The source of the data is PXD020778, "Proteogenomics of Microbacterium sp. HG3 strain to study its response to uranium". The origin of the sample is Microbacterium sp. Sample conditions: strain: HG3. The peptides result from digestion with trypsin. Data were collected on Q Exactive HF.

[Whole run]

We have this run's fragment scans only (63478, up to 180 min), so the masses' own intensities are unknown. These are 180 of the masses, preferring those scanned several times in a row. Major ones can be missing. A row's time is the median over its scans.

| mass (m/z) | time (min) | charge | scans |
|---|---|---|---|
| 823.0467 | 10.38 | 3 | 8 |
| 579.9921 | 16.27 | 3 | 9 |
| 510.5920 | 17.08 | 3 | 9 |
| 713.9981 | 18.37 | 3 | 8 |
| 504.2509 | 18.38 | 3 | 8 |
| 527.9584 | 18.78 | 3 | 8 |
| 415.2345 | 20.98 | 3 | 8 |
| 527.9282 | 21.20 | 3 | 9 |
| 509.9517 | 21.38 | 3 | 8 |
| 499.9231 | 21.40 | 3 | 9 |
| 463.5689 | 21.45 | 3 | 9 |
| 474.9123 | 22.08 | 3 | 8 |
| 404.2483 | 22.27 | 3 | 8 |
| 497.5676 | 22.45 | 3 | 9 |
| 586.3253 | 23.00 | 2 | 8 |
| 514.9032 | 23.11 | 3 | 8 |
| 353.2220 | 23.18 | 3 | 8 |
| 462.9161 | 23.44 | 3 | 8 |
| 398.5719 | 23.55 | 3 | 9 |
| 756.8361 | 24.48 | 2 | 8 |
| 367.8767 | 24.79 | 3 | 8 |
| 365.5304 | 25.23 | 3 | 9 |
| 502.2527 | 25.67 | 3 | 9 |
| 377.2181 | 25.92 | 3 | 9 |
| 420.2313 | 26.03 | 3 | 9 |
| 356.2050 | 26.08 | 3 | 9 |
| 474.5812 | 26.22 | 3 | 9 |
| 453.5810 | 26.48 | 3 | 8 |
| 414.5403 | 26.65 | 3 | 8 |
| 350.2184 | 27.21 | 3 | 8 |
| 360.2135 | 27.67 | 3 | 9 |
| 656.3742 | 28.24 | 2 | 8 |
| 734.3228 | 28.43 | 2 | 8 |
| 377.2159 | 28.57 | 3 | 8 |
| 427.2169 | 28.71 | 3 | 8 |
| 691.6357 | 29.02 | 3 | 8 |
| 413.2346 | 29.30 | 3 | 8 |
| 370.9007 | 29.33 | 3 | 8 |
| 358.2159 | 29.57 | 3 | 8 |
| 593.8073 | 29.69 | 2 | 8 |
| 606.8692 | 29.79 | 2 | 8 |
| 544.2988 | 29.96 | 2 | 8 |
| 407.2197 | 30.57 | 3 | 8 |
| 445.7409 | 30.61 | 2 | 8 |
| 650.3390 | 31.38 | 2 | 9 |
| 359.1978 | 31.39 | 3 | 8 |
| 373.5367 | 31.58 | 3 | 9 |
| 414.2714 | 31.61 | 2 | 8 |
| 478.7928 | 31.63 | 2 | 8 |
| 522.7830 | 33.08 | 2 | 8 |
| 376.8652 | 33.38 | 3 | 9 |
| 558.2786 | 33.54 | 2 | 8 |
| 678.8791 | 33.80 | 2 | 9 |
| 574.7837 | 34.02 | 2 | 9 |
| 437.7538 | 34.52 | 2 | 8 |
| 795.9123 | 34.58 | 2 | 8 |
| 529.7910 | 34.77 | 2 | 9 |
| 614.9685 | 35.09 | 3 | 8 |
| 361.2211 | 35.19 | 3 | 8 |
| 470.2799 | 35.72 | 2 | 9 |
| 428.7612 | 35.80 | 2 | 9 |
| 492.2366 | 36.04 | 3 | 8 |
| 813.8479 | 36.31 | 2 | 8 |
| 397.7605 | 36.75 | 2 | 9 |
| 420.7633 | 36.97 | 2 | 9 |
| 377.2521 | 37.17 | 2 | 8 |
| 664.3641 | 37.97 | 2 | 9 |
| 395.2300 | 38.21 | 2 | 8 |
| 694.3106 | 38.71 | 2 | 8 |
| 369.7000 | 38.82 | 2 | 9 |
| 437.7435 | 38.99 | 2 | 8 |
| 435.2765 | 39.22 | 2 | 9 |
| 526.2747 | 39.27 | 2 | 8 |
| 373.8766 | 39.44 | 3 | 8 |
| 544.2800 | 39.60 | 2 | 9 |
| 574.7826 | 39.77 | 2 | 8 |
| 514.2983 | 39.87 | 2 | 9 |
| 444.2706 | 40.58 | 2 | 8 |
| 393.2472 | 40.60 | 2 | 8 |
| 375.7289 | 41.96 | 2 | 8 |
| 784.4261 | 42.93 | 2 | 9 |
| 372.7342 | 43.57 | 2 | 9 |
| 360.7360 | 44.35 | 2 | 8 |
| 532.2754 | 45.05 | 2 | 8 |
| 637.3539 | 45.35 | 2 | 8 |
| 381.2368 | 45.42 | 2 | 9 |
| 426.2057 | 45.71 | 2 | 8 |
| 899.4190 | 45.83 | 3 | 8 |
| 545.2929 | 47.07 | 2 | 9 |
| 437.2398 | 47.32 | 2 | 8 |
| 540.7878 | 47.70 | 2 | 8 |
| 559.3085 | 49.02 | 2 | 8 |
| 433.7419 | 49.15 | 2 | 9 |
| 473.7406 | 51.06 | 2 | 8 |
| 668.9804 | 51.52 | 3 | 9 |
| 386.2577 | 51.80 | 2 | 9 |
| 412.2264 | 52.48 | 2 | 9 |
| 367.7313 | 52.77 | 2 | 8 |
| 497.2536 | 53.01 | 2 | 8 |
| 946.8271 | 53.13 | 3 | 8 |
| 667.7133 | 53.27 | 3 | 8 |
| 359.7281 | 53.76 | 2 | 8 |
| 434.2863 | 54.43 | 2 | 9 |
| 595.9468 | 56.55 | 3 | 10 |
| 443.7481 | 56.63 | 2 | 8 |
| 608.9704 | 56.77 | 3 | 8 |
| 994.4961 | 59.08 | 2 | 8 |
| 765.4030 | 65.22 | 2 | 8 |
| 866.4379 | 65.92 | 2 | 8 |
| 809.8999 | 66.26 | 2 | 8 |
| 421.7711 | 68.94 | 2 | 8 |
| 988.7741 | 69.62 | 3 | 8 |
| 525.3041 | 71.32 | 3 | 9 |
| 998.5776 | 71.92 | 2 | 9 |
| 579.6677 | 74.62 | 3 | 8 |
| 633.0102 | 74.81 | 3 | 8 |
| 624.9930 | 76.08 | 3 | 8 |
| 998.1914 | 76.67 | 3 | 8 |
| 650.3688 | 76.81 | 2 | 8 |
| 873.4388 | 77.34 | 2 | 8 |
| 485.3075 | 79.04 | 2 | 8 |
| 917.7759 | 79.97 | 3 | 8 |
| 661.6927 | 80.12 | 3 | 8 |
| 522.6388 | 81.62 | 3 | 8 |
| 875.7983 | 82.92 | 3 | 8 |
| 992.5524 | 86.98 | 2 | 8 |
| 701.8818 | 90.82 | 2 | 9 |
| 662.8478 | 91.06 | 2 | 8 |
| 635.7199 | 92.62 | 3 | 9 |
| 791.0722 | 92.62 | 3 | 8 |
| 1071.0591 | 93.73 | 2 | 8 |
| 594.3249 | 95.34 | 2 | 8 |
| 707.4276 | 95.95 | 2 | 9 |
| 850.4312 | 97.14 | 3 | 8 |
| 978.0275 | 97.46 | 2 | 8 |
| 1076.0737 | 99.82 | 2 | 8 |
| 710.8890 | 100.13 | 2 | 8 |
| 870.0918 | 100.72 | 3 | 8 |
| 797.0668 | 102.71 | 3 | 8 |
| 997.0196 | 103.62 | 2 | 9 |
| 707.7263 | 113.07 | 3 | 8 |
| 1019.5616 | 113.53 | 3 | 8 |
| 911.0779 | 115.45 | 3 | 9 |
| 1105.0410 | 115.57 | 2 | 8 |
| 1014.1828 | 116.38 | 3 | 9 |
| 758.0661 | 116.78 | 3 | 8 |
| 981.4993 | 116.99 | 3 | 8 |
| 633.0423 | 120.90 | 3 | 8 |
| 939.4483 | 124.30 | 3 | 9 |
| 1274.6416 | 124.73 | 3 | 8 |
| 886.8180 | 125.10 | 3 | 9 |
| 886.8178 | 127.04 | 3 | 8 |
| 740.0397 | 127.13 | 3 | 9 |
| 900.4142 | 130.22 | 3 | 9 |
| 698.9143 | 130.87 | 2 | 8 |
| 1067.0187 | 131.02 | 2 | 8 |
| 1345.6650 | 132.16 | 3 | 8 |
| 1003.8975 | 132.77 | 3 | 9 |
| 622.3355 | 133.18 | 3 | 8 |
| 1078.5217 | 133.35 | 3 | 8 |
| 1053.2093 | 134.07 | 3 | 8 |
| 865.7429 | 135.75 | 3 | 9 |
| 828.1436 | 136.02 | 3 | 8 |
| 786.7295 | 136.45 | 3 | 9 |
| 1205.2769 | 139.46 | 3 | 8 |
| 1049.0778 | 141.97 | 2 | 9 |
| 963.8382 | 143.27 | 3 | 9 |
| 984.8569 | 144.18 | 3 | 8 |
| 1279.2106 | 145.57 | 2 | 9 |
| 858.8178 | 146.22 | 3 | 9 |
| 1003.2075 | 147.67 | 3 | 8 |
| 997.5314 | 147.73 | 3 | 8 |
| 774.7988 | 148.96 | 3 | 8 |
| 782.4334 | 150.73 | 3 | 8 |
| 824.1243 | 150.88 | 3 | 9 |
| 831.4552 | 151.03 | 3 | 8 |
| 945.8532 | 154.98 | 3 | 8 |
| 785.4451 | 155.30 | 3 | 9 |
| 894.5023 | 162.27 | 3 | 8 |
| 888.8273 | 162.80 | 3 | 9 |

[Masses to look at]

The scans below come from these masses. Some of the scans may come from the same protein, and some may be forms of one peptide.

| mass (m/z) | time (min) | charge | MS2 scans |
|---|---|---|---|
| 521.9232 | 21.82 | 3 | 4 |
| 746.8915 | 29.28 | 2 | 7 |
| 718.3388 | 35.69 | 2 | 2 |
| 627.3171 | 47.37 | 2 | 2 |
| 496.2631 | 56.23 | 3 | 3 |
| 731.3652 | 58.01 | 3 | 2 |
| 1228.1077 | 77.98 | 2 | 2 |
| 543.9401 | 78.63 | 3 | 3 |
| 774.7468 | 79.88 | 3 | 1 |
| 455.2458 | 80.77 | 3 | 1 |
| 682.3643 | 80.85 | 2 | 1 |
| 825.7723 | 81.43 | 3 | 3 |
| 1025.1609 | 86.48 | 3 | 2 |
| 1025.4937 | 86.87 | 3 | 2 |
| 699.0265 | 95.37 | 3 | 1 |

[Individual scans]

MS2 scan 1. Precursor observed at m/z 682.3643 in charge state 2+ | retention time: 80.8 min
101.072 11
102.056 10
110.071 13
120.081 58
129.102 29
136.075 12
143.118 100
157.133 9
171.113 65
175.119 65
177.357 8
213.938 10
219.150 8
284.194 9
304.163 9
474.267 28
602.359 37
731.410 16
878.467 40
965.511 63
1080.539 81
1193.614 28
Peak identities:
175.119: y1 +R
304.163: y2 +E
474.267: y4 +GL
602.359: y5 +K
731.410: y6 +E
878.467: y7 +F
965.511: y8 +S
1080.539: y9 +D
1193.614: y10 +L
171.113: b2 +GL
284.194: b3 +L
143.118: a2
102.056: immonium E
120.081: immonium F
Best match: GLLDSFEKGLER - very strong, 99%
Protein: DUF2662 domain-containing protein (F6W70_16695, A0AAD3X210, Microbacterium maritypicum)

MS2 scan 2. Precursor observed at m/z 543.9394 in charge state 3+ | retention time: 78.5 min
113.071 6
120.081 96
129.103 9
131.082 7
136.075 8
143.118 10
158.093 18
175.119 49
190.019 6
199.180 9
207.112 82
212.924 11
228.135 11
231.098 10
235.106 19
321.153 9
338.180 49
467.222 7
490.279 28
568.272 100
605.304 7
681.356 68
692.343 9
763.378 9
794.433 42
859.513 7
Peak identities:
175.119: y1 +R
338.180: y2 +Y
467.222: y3 +E
568.272: y4 +T
681.356: y5 +L
794.433: y6 +L
235.106: b2 +SF
158.093: y1-17
321.153: y2-17
763.378: y13-17^2
207.112: a2
231.098: internal TE
120.081: immonium F
136.075: immonium Y
Best match: SFENSTAVLLTEYR - strong, 90%
Protein: 50S ribosomal protein L10 (rplJ, A0ACD4B453, Microbacterium maritypicum)

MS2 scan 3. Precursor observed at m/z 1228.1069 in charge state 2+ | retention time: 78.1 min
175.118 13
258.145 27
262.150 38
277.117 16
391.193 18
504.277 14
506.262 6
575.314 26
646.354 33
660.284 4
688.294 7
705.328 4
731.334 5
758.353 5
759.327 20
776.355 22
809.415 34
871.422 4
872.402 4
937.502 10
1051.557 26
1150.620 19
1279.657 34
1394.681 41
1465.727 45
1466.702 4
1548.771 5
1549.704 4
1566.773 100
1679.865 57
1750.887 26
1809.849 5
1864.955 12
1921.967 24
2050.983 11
Peak identities:
175.118: y1 +R
262.150: y2 +S
391.193: y3 +E
504.277: y4 +L
575.314: y5 +A
646.354: y6 +A
809.415: y7 +Y
937.502: y8 +K
1051.557: y9 +N
1150.620: y10 +V
1279.657: y11 +E
1394.681: y12 +D
1465.727: y13 +A
1566.773: y14 +T
1679.865: y15 +L
1750.887: y16 +A
1864.955: y17 +N
1921.967: y18 +G
2050.983: y19 +E
258.145: b3 +SGI
705.328: b7
776.355: b8 +A
1809.849: b17
1548.771: y14-18
688.294: b7-17
758.353: b8-18
759.327: b8-17
871.422: b9-18
872.402: b9-17
277.117: internal FE
Best match: SGIFEGNALTADEVNKYAALESR - very strong, 99%
Protein: 50S ribosomal protein L10 (rplJ, A0ACD4B453, Microbacterium maritypicum)

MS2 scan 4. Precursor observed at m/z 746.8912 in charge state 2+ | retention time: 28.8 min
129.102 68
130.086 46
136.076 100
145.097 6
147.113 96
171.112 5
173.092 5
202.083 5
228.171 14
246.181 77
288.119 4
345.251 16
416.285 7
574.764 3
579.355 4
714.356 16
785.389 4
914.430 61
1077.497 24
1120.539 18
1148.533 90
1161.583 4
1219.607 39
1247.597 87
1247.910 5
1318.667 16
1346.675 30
Peak identities:
147.113: y1 +K
246.181: y2 +V
345.251: y3 +V
416.285: y4 +A
579.355: y5 +Y
202.083: b2 +NS
714.356: b6
785.389: b7 +A
914.430: b8 +E
1077.497: b9 +Y
1148.533: b10 +A
574.764: b10^2
1247.597: b11 +V
1346.675: b12 +V
129.102: y1-18
130.086: y1-17
228.171: y2-18
1161.583: y10-17
1120.539: a10
1219.607: a11
1318.667: a12
171.112: internal AV
136.076: immonium Y
Best match: NSIRQDAEYAVVK - very strong, 99%
Protein: 50S ribosomal protein L10 (rplJ, A0ACD4B453, Microbacterium maritypicum)

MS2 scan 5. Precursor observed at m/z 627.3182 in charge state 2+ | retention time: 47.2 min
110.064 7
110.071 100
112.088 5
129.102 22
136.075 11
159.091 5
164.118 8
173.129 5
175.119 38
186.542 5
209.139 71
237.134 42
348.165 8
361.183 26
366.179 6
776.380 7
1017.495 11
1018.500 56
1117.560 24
Peak identities:
175.119: y1 +R
361.183: y3 +GE
1017.495: y8
237.134: b2 +HV
366.179: b3 +E
348.165: b3-18
209.139: a2
110.071: immonium H
112.088: immonium R-17
159.091: immonium W
Best match: HVEILWDGER - strong, 90%
Protein: DUF2662 domain-containing protein (F6W70_16695, A0AAD3X210, Microbacterium maritypicum)

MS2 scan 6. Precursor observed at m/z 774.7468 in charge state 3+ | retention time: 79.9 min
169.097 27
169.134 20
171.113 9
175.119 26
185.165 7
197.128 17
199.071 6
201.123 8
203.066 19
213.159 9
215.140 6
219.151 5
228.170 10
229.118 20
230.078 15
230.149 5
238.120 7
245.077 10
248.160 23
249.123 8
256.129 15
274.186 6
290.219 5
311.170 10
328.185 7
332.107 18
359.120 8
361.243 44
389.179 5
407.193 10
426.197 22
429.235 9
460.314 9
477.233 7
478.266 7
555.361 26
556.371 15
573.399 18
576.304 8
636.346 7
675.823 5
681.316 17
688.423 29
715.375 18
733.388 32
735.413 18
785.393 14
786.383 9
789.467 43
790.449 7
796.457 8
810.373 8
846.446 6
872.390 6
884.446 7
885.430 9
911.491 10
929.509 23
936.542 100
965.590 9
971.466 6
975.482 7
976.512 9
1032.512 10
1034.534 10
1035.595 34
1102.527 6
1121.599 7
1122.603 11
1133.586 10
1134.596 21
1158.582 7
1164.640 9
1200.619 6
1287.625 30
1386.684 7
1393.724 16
Peak identities:
248.160: y2 +TK
361.243: y3 +L
460.314: y4 +V
573.399: y5 +I
688.423: y6 +D
789.467: y7 +T
936.542: y8 +F
1035.595: y9 +V
1164.640: y10 +E
1393.724: y12 +ND
228.170: b2 +VK
478.266: b4 +SY
733.388: b7 +PAS
929.509: b9 +PV
1158.582: b11 +ND
1287.625: b12 +E
1386.684: b13 +V
230.149: y2-18
556.371: y5-17
715.375: b7-18
911.491: b9-18
169.097: internal PA
169.134: internal PV-28
185.165: internal IV-28
197.128: internal PV
201.123: internal EV-28
213.159: internal IV
215.140: internal LT
229.118: internal EV
230.078: internal ND
238.120: internal PAS-18
245.077: internal DE
249.123: internal FT
256.129: internal PAS
311.170: internal PVN
328.185: internal DIV
359.120: internal NDE
426.197: internal PVND
429.235: internal TDIV
477.233: internal EVFT
Best match: VKSYPASPVNDEVFTDIVLTK - very strong, 99%
Protein: ABC transporter substrate-binding protein (NMQ05_03915, A0ACD4B8U1, Microbacterium maritypicum)

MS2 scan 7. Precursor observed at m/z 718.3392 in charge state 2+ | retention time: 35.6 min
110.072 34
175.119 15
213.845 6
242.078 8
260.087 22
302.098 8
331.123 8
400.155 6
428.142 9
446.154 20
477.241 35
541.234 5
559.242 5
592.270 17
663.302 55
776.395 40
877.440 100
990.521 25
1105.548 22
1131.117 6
Peak identities:
175.119: y1 +R
477.241: y5
592.270: y6 +D
663.302: y7 +A
776.395: y8 +I
877.440: y9 +T
990.521: y10 +I
1105.548: y11 +D
260.087: b3 +GSD
331.123: b4 +A
446.154: b5 +D
559.242: b6 +I
242.078: b3-18
428.142: b5-18
541.234: b6-18
302.098: internal DAD
Best match: GSDADITIADAGSSR - very strong, 99%
Protein: DUF2662 domain-containing protein (F6W70_16695, A0AAD3X210, Microbacterium maritypicum)

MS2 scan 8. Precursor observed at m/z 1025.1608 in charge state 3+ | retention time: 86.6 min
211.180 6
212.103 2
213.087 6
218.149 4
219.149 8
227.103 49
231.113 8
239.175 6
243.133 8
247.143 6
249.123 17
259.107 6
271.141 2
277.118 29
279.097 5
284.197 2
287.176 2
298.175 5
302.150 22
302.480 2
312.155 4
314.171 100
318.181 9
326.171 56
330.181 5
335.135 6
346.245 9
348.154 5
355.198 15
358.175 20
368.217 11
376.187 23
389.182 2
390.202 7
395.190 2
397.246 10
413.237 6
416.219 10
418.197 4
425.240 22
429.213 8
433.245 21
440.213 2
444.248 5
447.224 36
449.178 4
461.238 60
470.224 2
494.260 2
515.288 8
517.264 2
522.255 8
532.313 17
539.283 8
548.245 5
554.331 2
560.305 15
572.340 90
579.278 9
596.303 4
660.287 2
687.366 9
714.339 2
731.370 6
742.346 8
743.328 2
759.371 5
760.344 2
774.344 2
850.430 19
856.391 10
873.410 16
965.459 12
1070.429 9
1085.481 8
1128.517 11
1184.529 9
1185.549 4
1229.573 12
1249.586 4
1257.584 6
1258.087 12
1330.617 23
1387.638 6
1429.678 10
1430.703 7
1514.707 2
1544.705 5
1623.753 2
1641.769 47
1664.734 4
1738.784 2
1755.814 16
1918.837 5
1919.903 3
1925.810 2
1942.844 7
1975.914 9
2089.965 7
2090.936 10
Peak identities:
218.149: y2 +AK
346.245: y3 +K
572.340: y5 +PE
687.366: y6 +D
850.430: y7 +Y
965.459: y8 +D
1128.517: y9 +Y
1229.573: y10 +T
1330.617: y11 +T
1429.678: y12 +V
1544.705: y13 +D
1641.769: y14 +P
1755.814: y15 +N
1975.914: y17 +GY
1257.584: y22^2
314.171: b3 +AIE
461.238: b4 +F
560.305: b5 +V
554.331: y5-18
1623.753: y14-18
1738.784: y15-17
433.245: a4
532.313: a5
212.103: internal NP
213.087: internal PD
219.149: internal FV-28
227.103: internal PE
243.133: internal IE
247.143: internal FV
249.123: internal EF-28
259.107: internal EF-18
271.141: internal VNG
277.118: internal EF
279.097: internal YD
312.155: internal PDV
326.171: internal VPE
335.135: internal NGY
355.198: internal PEK
358.175: internal EFV-18
376.187: internal EFV
390.202: internal IEF
425.240: internal VPEV
449.178: internal NGYN
470.224: internal DPEK
539.283: internal PEVVN
596.303: internal PEVVNG
1258.087: y22^2+i
Best match: AIEFVPEVVNGYNPDVTTYDYDPEKAK - very strong, 99%
Protein: ABC transporter substrate-binding protein (NMQ05_03915, A0ACD4B8U1, Microbacterium maritypicum)

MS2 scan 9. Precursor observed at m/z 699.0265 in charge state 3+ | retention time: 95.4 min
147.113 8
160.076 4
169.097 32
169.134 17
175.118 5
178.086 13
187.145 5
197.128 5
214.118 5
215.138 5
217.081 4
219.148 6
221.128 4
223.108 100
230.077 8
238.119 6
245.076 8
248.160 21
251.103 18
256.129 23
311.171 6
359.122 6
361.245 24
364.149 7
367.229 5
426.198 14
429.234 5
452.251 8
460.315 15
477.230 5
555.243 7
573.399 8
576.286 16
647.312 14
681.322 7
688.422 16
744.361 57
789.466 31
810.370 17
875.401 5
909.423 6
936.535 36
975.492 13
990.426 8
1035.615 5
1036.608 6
Compared with scan 6, the neutral mass is about 227.16 Da lighter. Shared peaks include that scan's y2, y3, y4, y5, y6, y7, y8 and y9. Moved by the same mass: scan 6's b4 to 251.103 (b2 here).
Peak identities:
147.113: y1 +K
248.160: y2 +T
361.245: y3 +L
460.315: y4 +V
573.399: y5 +I
688.422: y6 +D
789.466: y7 +T
936.535: y8 +F
1035.615: y9 +V
251.103: b2 +SY
223.108: a2
169.097: internal PA
169.134: internal PV-28
187.145: internal LT-28
197.128: internal PV
214.118: internal VN
215.138: internal LT
217.081: internal TD
230.077: internal ND
238.119: internal PAS-18
245.076: internal DE
256.129: internal PAS
311.171: internal PVN
359.122: internal NDE
364.149: internal FTD
426.198: internal PVND
429.234: internal TDIV
452.251: internal PASPV
555.243: internal PVNDE
Best match: SYPASPVNDEVFTDIVLTK - very strong, 99%
Protein: ABC transporter substrate-binding protein (NMQ05_03915, A0ACD4B8U1, Microbacterium maritypicum)

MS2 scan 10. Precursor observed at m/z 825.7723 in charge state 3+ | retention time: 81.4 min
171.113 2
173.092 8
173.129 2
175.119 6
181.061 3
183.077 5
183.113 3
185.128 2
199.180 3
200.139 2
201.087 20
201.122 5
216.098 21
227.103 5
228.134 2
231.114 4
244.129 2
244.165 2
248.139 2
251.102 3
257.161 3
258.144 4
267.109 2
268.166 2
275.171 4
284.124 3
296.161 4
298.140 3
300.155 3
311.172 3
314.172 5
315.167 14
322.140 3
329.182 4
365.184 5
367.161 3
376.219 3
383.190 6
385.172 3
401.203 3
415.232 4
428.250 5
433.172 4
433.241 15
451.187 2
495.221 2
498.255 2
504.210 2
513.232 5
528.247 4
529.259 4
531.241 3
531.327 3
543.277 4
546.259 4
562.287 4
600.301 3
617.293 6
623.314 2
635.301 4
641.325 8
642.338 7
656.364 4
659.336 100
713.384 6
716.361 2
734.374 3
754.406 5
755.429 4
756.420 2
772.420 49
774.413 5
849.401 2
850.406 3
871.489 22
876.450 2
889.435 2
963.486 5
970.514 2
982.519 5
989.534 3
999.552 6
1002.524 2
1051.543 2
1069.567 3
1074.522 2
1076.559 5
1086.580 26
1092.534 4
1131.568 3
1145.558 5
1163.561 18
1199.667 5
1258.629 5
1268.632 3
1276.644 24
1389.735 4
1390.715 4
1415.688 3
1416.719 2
Peak identities:
275.171: y2 +QK
376.219: y3 +T
433.241: y4 +G
562.287: y5 +E
659.336: y6 +P
772.420: y7 +L
871.489: y8 +V
999.552: y9 +Q
1086.580: y10 +S
1199.667: y11 +I
201.087: b2 +EA
314.172: b3 +L
401.203: b4 +S
635.301: b6 +YA
734.374: b7 +V
849.401: b8 +D
1163.561: b11 +KDA
1276.644: b12 +L
1389.735: b13 +I
257.161: y2-18
258.144: y2-17
415.232: y4-18
641.325: y6-18
754.406: y7-18
982.519: y9-17
183.077: b2-18
296.161: b3-18
383.190: b4-18
546.259: b5-18
617.293: b6-18
716.361: b7-18
1074.522: b10-18
1145.558: b11-18
1258.629: b12-18
173.092: a2
171.113: internal AV
173.129: internal LS-28
183.113: internal LS-18
185.128: internal AL
200.139: internal QV-28
201.122: internal LS
216.098: internal SQ
227.103: internal PE
228.134: internal QV
244.129: internal DK
251.102: internal SY
284.124: internal PEG
300.155: internal DAL
311.172: internal ISQ-18
315.167: internal KDA
322.140: internal SYA
329.182: internal ISQ
385.172: internal PEGT
428.250: internal KDAL
513.232: internal PEGTQ
Best match: EALSYAVDKDALISQVLPEGTQK - very strong, 99%
Protein: ABC transporter substrate-binding protein (NMQ05_03915, A0ACD4B8U1, Microbacterium maritypicum)

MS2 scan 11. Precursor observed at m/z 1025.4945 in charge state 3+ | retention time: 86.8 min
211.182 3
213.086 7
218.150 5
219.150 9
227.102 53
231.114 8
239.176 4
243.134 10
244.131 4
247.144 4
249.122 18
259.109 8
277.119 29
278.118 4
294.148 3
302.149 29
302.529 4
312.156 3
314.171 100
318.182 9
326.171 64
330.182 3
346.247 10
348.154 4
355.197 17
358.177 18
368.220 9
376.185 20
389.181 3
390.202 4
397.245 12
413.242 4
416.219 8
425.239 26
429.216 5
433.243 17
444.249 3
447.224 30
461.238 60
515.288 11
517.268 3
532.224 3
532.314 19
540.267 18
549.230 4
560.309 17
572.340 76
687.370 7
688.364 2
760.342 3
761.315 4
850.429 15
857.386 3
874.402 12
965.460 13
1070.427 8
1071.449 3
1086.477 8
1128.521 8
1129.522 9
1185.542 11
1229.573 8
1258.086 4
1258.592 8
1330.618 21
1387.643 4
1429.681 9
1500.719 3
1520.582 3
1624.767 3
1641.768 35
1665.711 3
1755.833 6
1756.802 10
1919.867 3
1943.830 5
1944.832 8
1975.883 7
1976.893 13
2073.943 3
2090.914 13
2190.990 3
Relative to scan 8, this peptide measures about 1.00 Da heavier. Recurring here: that scan's y8, y9, y10, y11, y12, y14, y15 and y17. Moved by the same mass, divided by the ion's charge: scan 8's y22^2 to 1258.086.
Peak identities:
218.150: y2 +AK
346.247: y3 +K
572.340: y5 +PE
687.370: y6 +D
850.429: y7 +Y
965.460: y8 +D
1128.521: y9 +Y
1229.573: y10 +T
1330.618: y11 +T
1429.681: y12 +V
1641.768: y14 +PD
1755.833: y15 +N
1975.883: y17 +GY
2090.914: y18 +N[+0.9840]
1258.086: y22^2
314.171: b3 +AIE
461.238: b4 +F
560.309: b5 +V
1624.767: y14-17
1086.477: y19-18^2
433.243: a4
532.314: a5
213.086: internal PD
219.150: internal FV-28
227.102: internal PE
243.134: internal IE
247.144: internal FV
249.122: internal EF-28
259.109: internal EF-18
277.119: internal EF
312.156: internal PDV
326.171: internal VPE
355.197: internal PEK
358.177: internal EFV-18
376.185: internal EFV
390.202: internal IEF
425.239: internal VPEV
540.267: internal PEVVN[+0.9840]
1129.522: y9+i
1258.592: y22^2+i
1976.893: y17+i
Best match: AIEFVPEVVN[+0.9840]GYNPDVTTYDYDPEKAK - weak, 50%; else AIEFVPEVVNGYN[+0.9840]PDVTTYDYDPEKAK - weak, 45%
Same sequence; the site is what is uncertain.
Protein: ABC transporter substrate-binding protein (NMQ05_03915, A0ACD4B8U1, Microbacterium maritypicum)

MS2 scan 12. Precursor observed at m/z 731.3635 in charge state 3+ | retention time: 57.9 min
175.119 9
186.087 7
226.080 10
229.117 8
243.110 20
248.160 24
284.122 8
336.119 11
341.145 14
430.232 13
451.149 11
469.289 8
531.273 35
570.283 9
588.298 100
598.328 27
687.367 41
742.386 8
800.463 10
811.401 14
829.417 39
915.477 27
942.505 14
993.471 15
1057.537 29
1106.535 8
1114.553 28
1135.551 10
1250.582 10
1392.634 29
Peak identities:
248.160: y2 +TK
531.273: y5 +PAD
588.298: y6 +G
687.367: y7 +V
800.463: y8 +L
915.477: y9 +D
1135.551: y11 +GY
1250.582: y12 +D
469.289: b4
598.328: b5 +E
742.386: b7 +SG
829.417: b8 +S
942.505: b9 +I
1057.537: b10 +D
1114.553: b11 +G
1392.634: b13 +YD
570.283: y6-18
811.401: b8-18
229.117: internal ID
284.122: internal PAD
336.119: internal DGY
341.145: internal GPAD
451.149: internal DGYD
Best match: RQALESGSIDGYDLVGPADTK - very strong, 99%
Protein: ABC transporter substrate-binding protein (NMQ05_03915, A0ACD4B8U1, Microbacterium maritypicum)

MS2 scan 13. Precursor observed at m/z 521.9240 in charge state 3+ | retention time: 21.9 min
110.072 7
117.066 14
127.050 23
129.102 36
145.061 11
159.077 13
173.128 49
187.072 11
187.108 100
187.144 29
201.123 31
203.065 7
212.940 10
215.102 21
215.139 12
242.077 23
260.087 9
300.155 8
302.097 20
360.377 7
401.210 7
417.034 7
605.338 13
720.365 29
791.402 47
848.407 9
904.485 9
Relative to scan 7, the neutral mass is about 128.09 Da heavier. Shared peaks include scan 7's b3. Shifted by that mass: that scan's y5 to 605.338 (y6 here), y6 to 720.365 (y7 here), y7 to 791.402 (y8 here), y8 to 904.485 (y9 here).
Peak identities:
605.338: y6
720.365: y7 +D
791.402: y8 +A
904.485: y9 +I
145.061: b2 +GS
260.087: b3 +D
129.102: y1-18
127.050: b2-18
242.077: b3-18
117.066: a2
300.155: internal ADI
302.097: internal DAD
Best match: GSDADITIADAGSSRK - strong, 90%
Protein: DUF2662 domain-containing protein (F6W70_16695, A0AAD3X210, Microbacterium maritypicum)

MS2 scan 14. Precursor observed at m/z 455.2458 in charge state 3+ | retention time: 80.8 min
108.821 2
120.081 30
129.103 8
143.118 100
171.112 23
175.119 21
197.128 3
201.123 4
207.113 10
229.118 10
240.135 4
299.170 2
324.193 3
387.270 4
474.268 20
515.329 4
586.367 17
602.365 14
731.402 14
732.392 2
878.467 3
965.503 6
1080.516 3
Same neutral mass as scan 1, at another charge and at about the same time. Recurring here: scan 1's b2, y1, y4, y5, y6, y7, y8 and y9.
Peak identities:
175.119: y1 +R
474.268: y4 +GLE
602.365: y5 +K
731.402: y6 +E
878.467: y7 +F
965.503: y8 +S
1080.516: y9 +D
171.112: b2 +GL
143.118: a2
201.123: internal LD-28
229.118: internal LD
120.081: immonium F
Best match: GLLDSFEKGLER - very strong, 99%
Protein: DUF2662 domain-containing protein (F6W70_16695, A0AAD3X210, Microbacterium maritypicum)

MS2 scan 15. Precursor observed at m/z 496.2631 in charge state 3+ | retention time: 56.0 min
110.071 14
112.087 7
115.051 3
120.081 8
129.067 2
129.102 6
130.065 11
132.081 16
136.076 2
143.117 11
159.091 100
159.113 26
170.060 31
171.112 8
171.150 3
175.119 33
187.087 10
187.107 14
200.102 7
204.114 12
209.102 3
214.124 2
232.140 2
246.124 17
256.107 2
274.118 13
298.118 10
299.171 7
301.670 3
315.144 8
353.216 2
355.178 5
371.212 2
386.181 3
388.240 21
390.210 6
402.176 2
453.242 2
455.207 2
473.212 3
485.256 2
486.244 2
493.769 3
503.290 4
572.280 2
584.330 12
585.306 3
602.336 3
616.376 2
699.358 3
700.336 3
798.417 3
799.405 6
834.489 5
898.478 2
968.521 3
Peak identities:
175.119: y1 +R
388.240: y3 +GR
602.336: y5 +VD
301.670: y5^2
493.769: y9^2
187.107: b2 +VS
572.280: b5 +WQA
371.212: y3-17
485.256: y4-18
486.244: y4-17
584.330: y5-18
585.306: y5-17
699.358: y6-18
700.336: y6-17
798.417: y7-18
799.405: y7-17
898.478: y8-17
968.521: y9-18
355.178: b3-18
159.113: a2
143.117: internal AV-28
171.112: internal AV
200.102: internal QA
246.124: internal SW-28
256.107: internal SW-18
274.118: internal SW
299.171: internal QAV
315.144: internal WQ
386.181: internal WQA
402.176: internal SWQ
473.212: internal SWQA
112.087: immonium R-17
159.091: immonium W
Best match: VSWQAVVDVDGRR - very strong, 99%
Protein: DUF2662 domain-containing protein (F6W70_16695, A0AAD3X210, Microbacterium maritypicum)

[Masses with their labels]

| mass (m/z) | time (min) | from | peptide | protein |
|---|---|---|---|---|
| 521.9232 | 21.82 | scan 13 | GSDADITIADAGSSRK | DUF2662 domain-containing protein (A0AAD3X210) |
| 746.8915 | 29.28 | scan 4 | NSIRQDAEYAVVK | rplJ |
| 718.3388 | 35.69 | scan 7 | GSDADITIADAGSSR | DUF2662 domain-containing protein (A0AAD3X210) |
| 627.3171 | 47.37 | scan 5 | HVEILWDGER | DUF2662 domain-containing protein (A0AAD3X210) |
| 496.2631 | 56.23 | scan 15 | VSWQAVVDVDGRR | DUF2662 domain-containing protein (A0AAD3X210) |
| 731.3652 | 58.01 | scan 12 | RQALESGSIDGYDLVGPADTK | ABC transporter substrate-binding protein (A0ACD4B8U1) |
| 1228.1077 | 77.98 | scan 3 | SGIFEGNALTADEVNKYAALESR | rplJ |
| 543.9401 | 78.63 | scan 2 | SFENSTAVLLTEYR | rplJ |
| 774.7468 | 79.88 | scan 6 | VKSYPASPVNDEVFTDIVLTK | ABC transporter substrate-binding protein (A0ACD4B8U1) |
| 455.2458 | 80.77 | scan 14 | GLLDSFEKGLER | DUF2662 domain-containing protein (A0AAD3X210) |
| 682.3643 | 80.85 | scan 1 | GLLDSFEKGLER | DUF2662 domain-containing protein (A0AAD3X210) |
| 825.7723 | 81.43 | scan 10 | EALSYAVDKDALISQVLPEGTQK | ABC transporter substrate-binding protein (A0ACD4B8U1) |
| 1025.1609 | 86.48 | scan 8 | AIEFVPEVVNGYNPDVTTYDYDPEKAK | ABC transporter substrate-binding protein (A0ACD4B8U1) |
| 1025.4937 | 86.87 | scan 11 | AIEFVPEVVN[+0.9840]GYNPDVTTYDYDPEKAK (site uncertain) | ABC transporter substrate-binding protein (A0ACD4B8U1) |
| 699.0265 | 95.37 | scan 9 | SYPASPVNDEVFTDIVLTK | ABC transporter substrate-binding protein (A0ACD4B8U1) |

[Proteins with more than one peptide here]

- Scans 1, 5, 7, 13, 14 and 15: 5 peptides of DUF2662 domain-containing protein (F6W70_16695, A0AAD3X210, Microbacterium maritypicum). These scans cover residues 29-40, 153-165 and 178-203 of its 268 residues.
- Scans 2, 3 and 4: 3 peptides of 50S ribosomal protein L10 (rplJ, A0ACD4B453, Microbacterium maritypicum). These scans cover residues 14-27, 39-51 and 105-127 of its 162 residues.
- Scans 6, 8, 9, 10, 11 and 12: 5 peptides of ABC transporter substrate-binding protein (NMQ05_03915, A0ACD4B8U1, Microbacterium maritypicum). These scans cover residues 277-297, 333-382 and 537-557 of its 557 residues.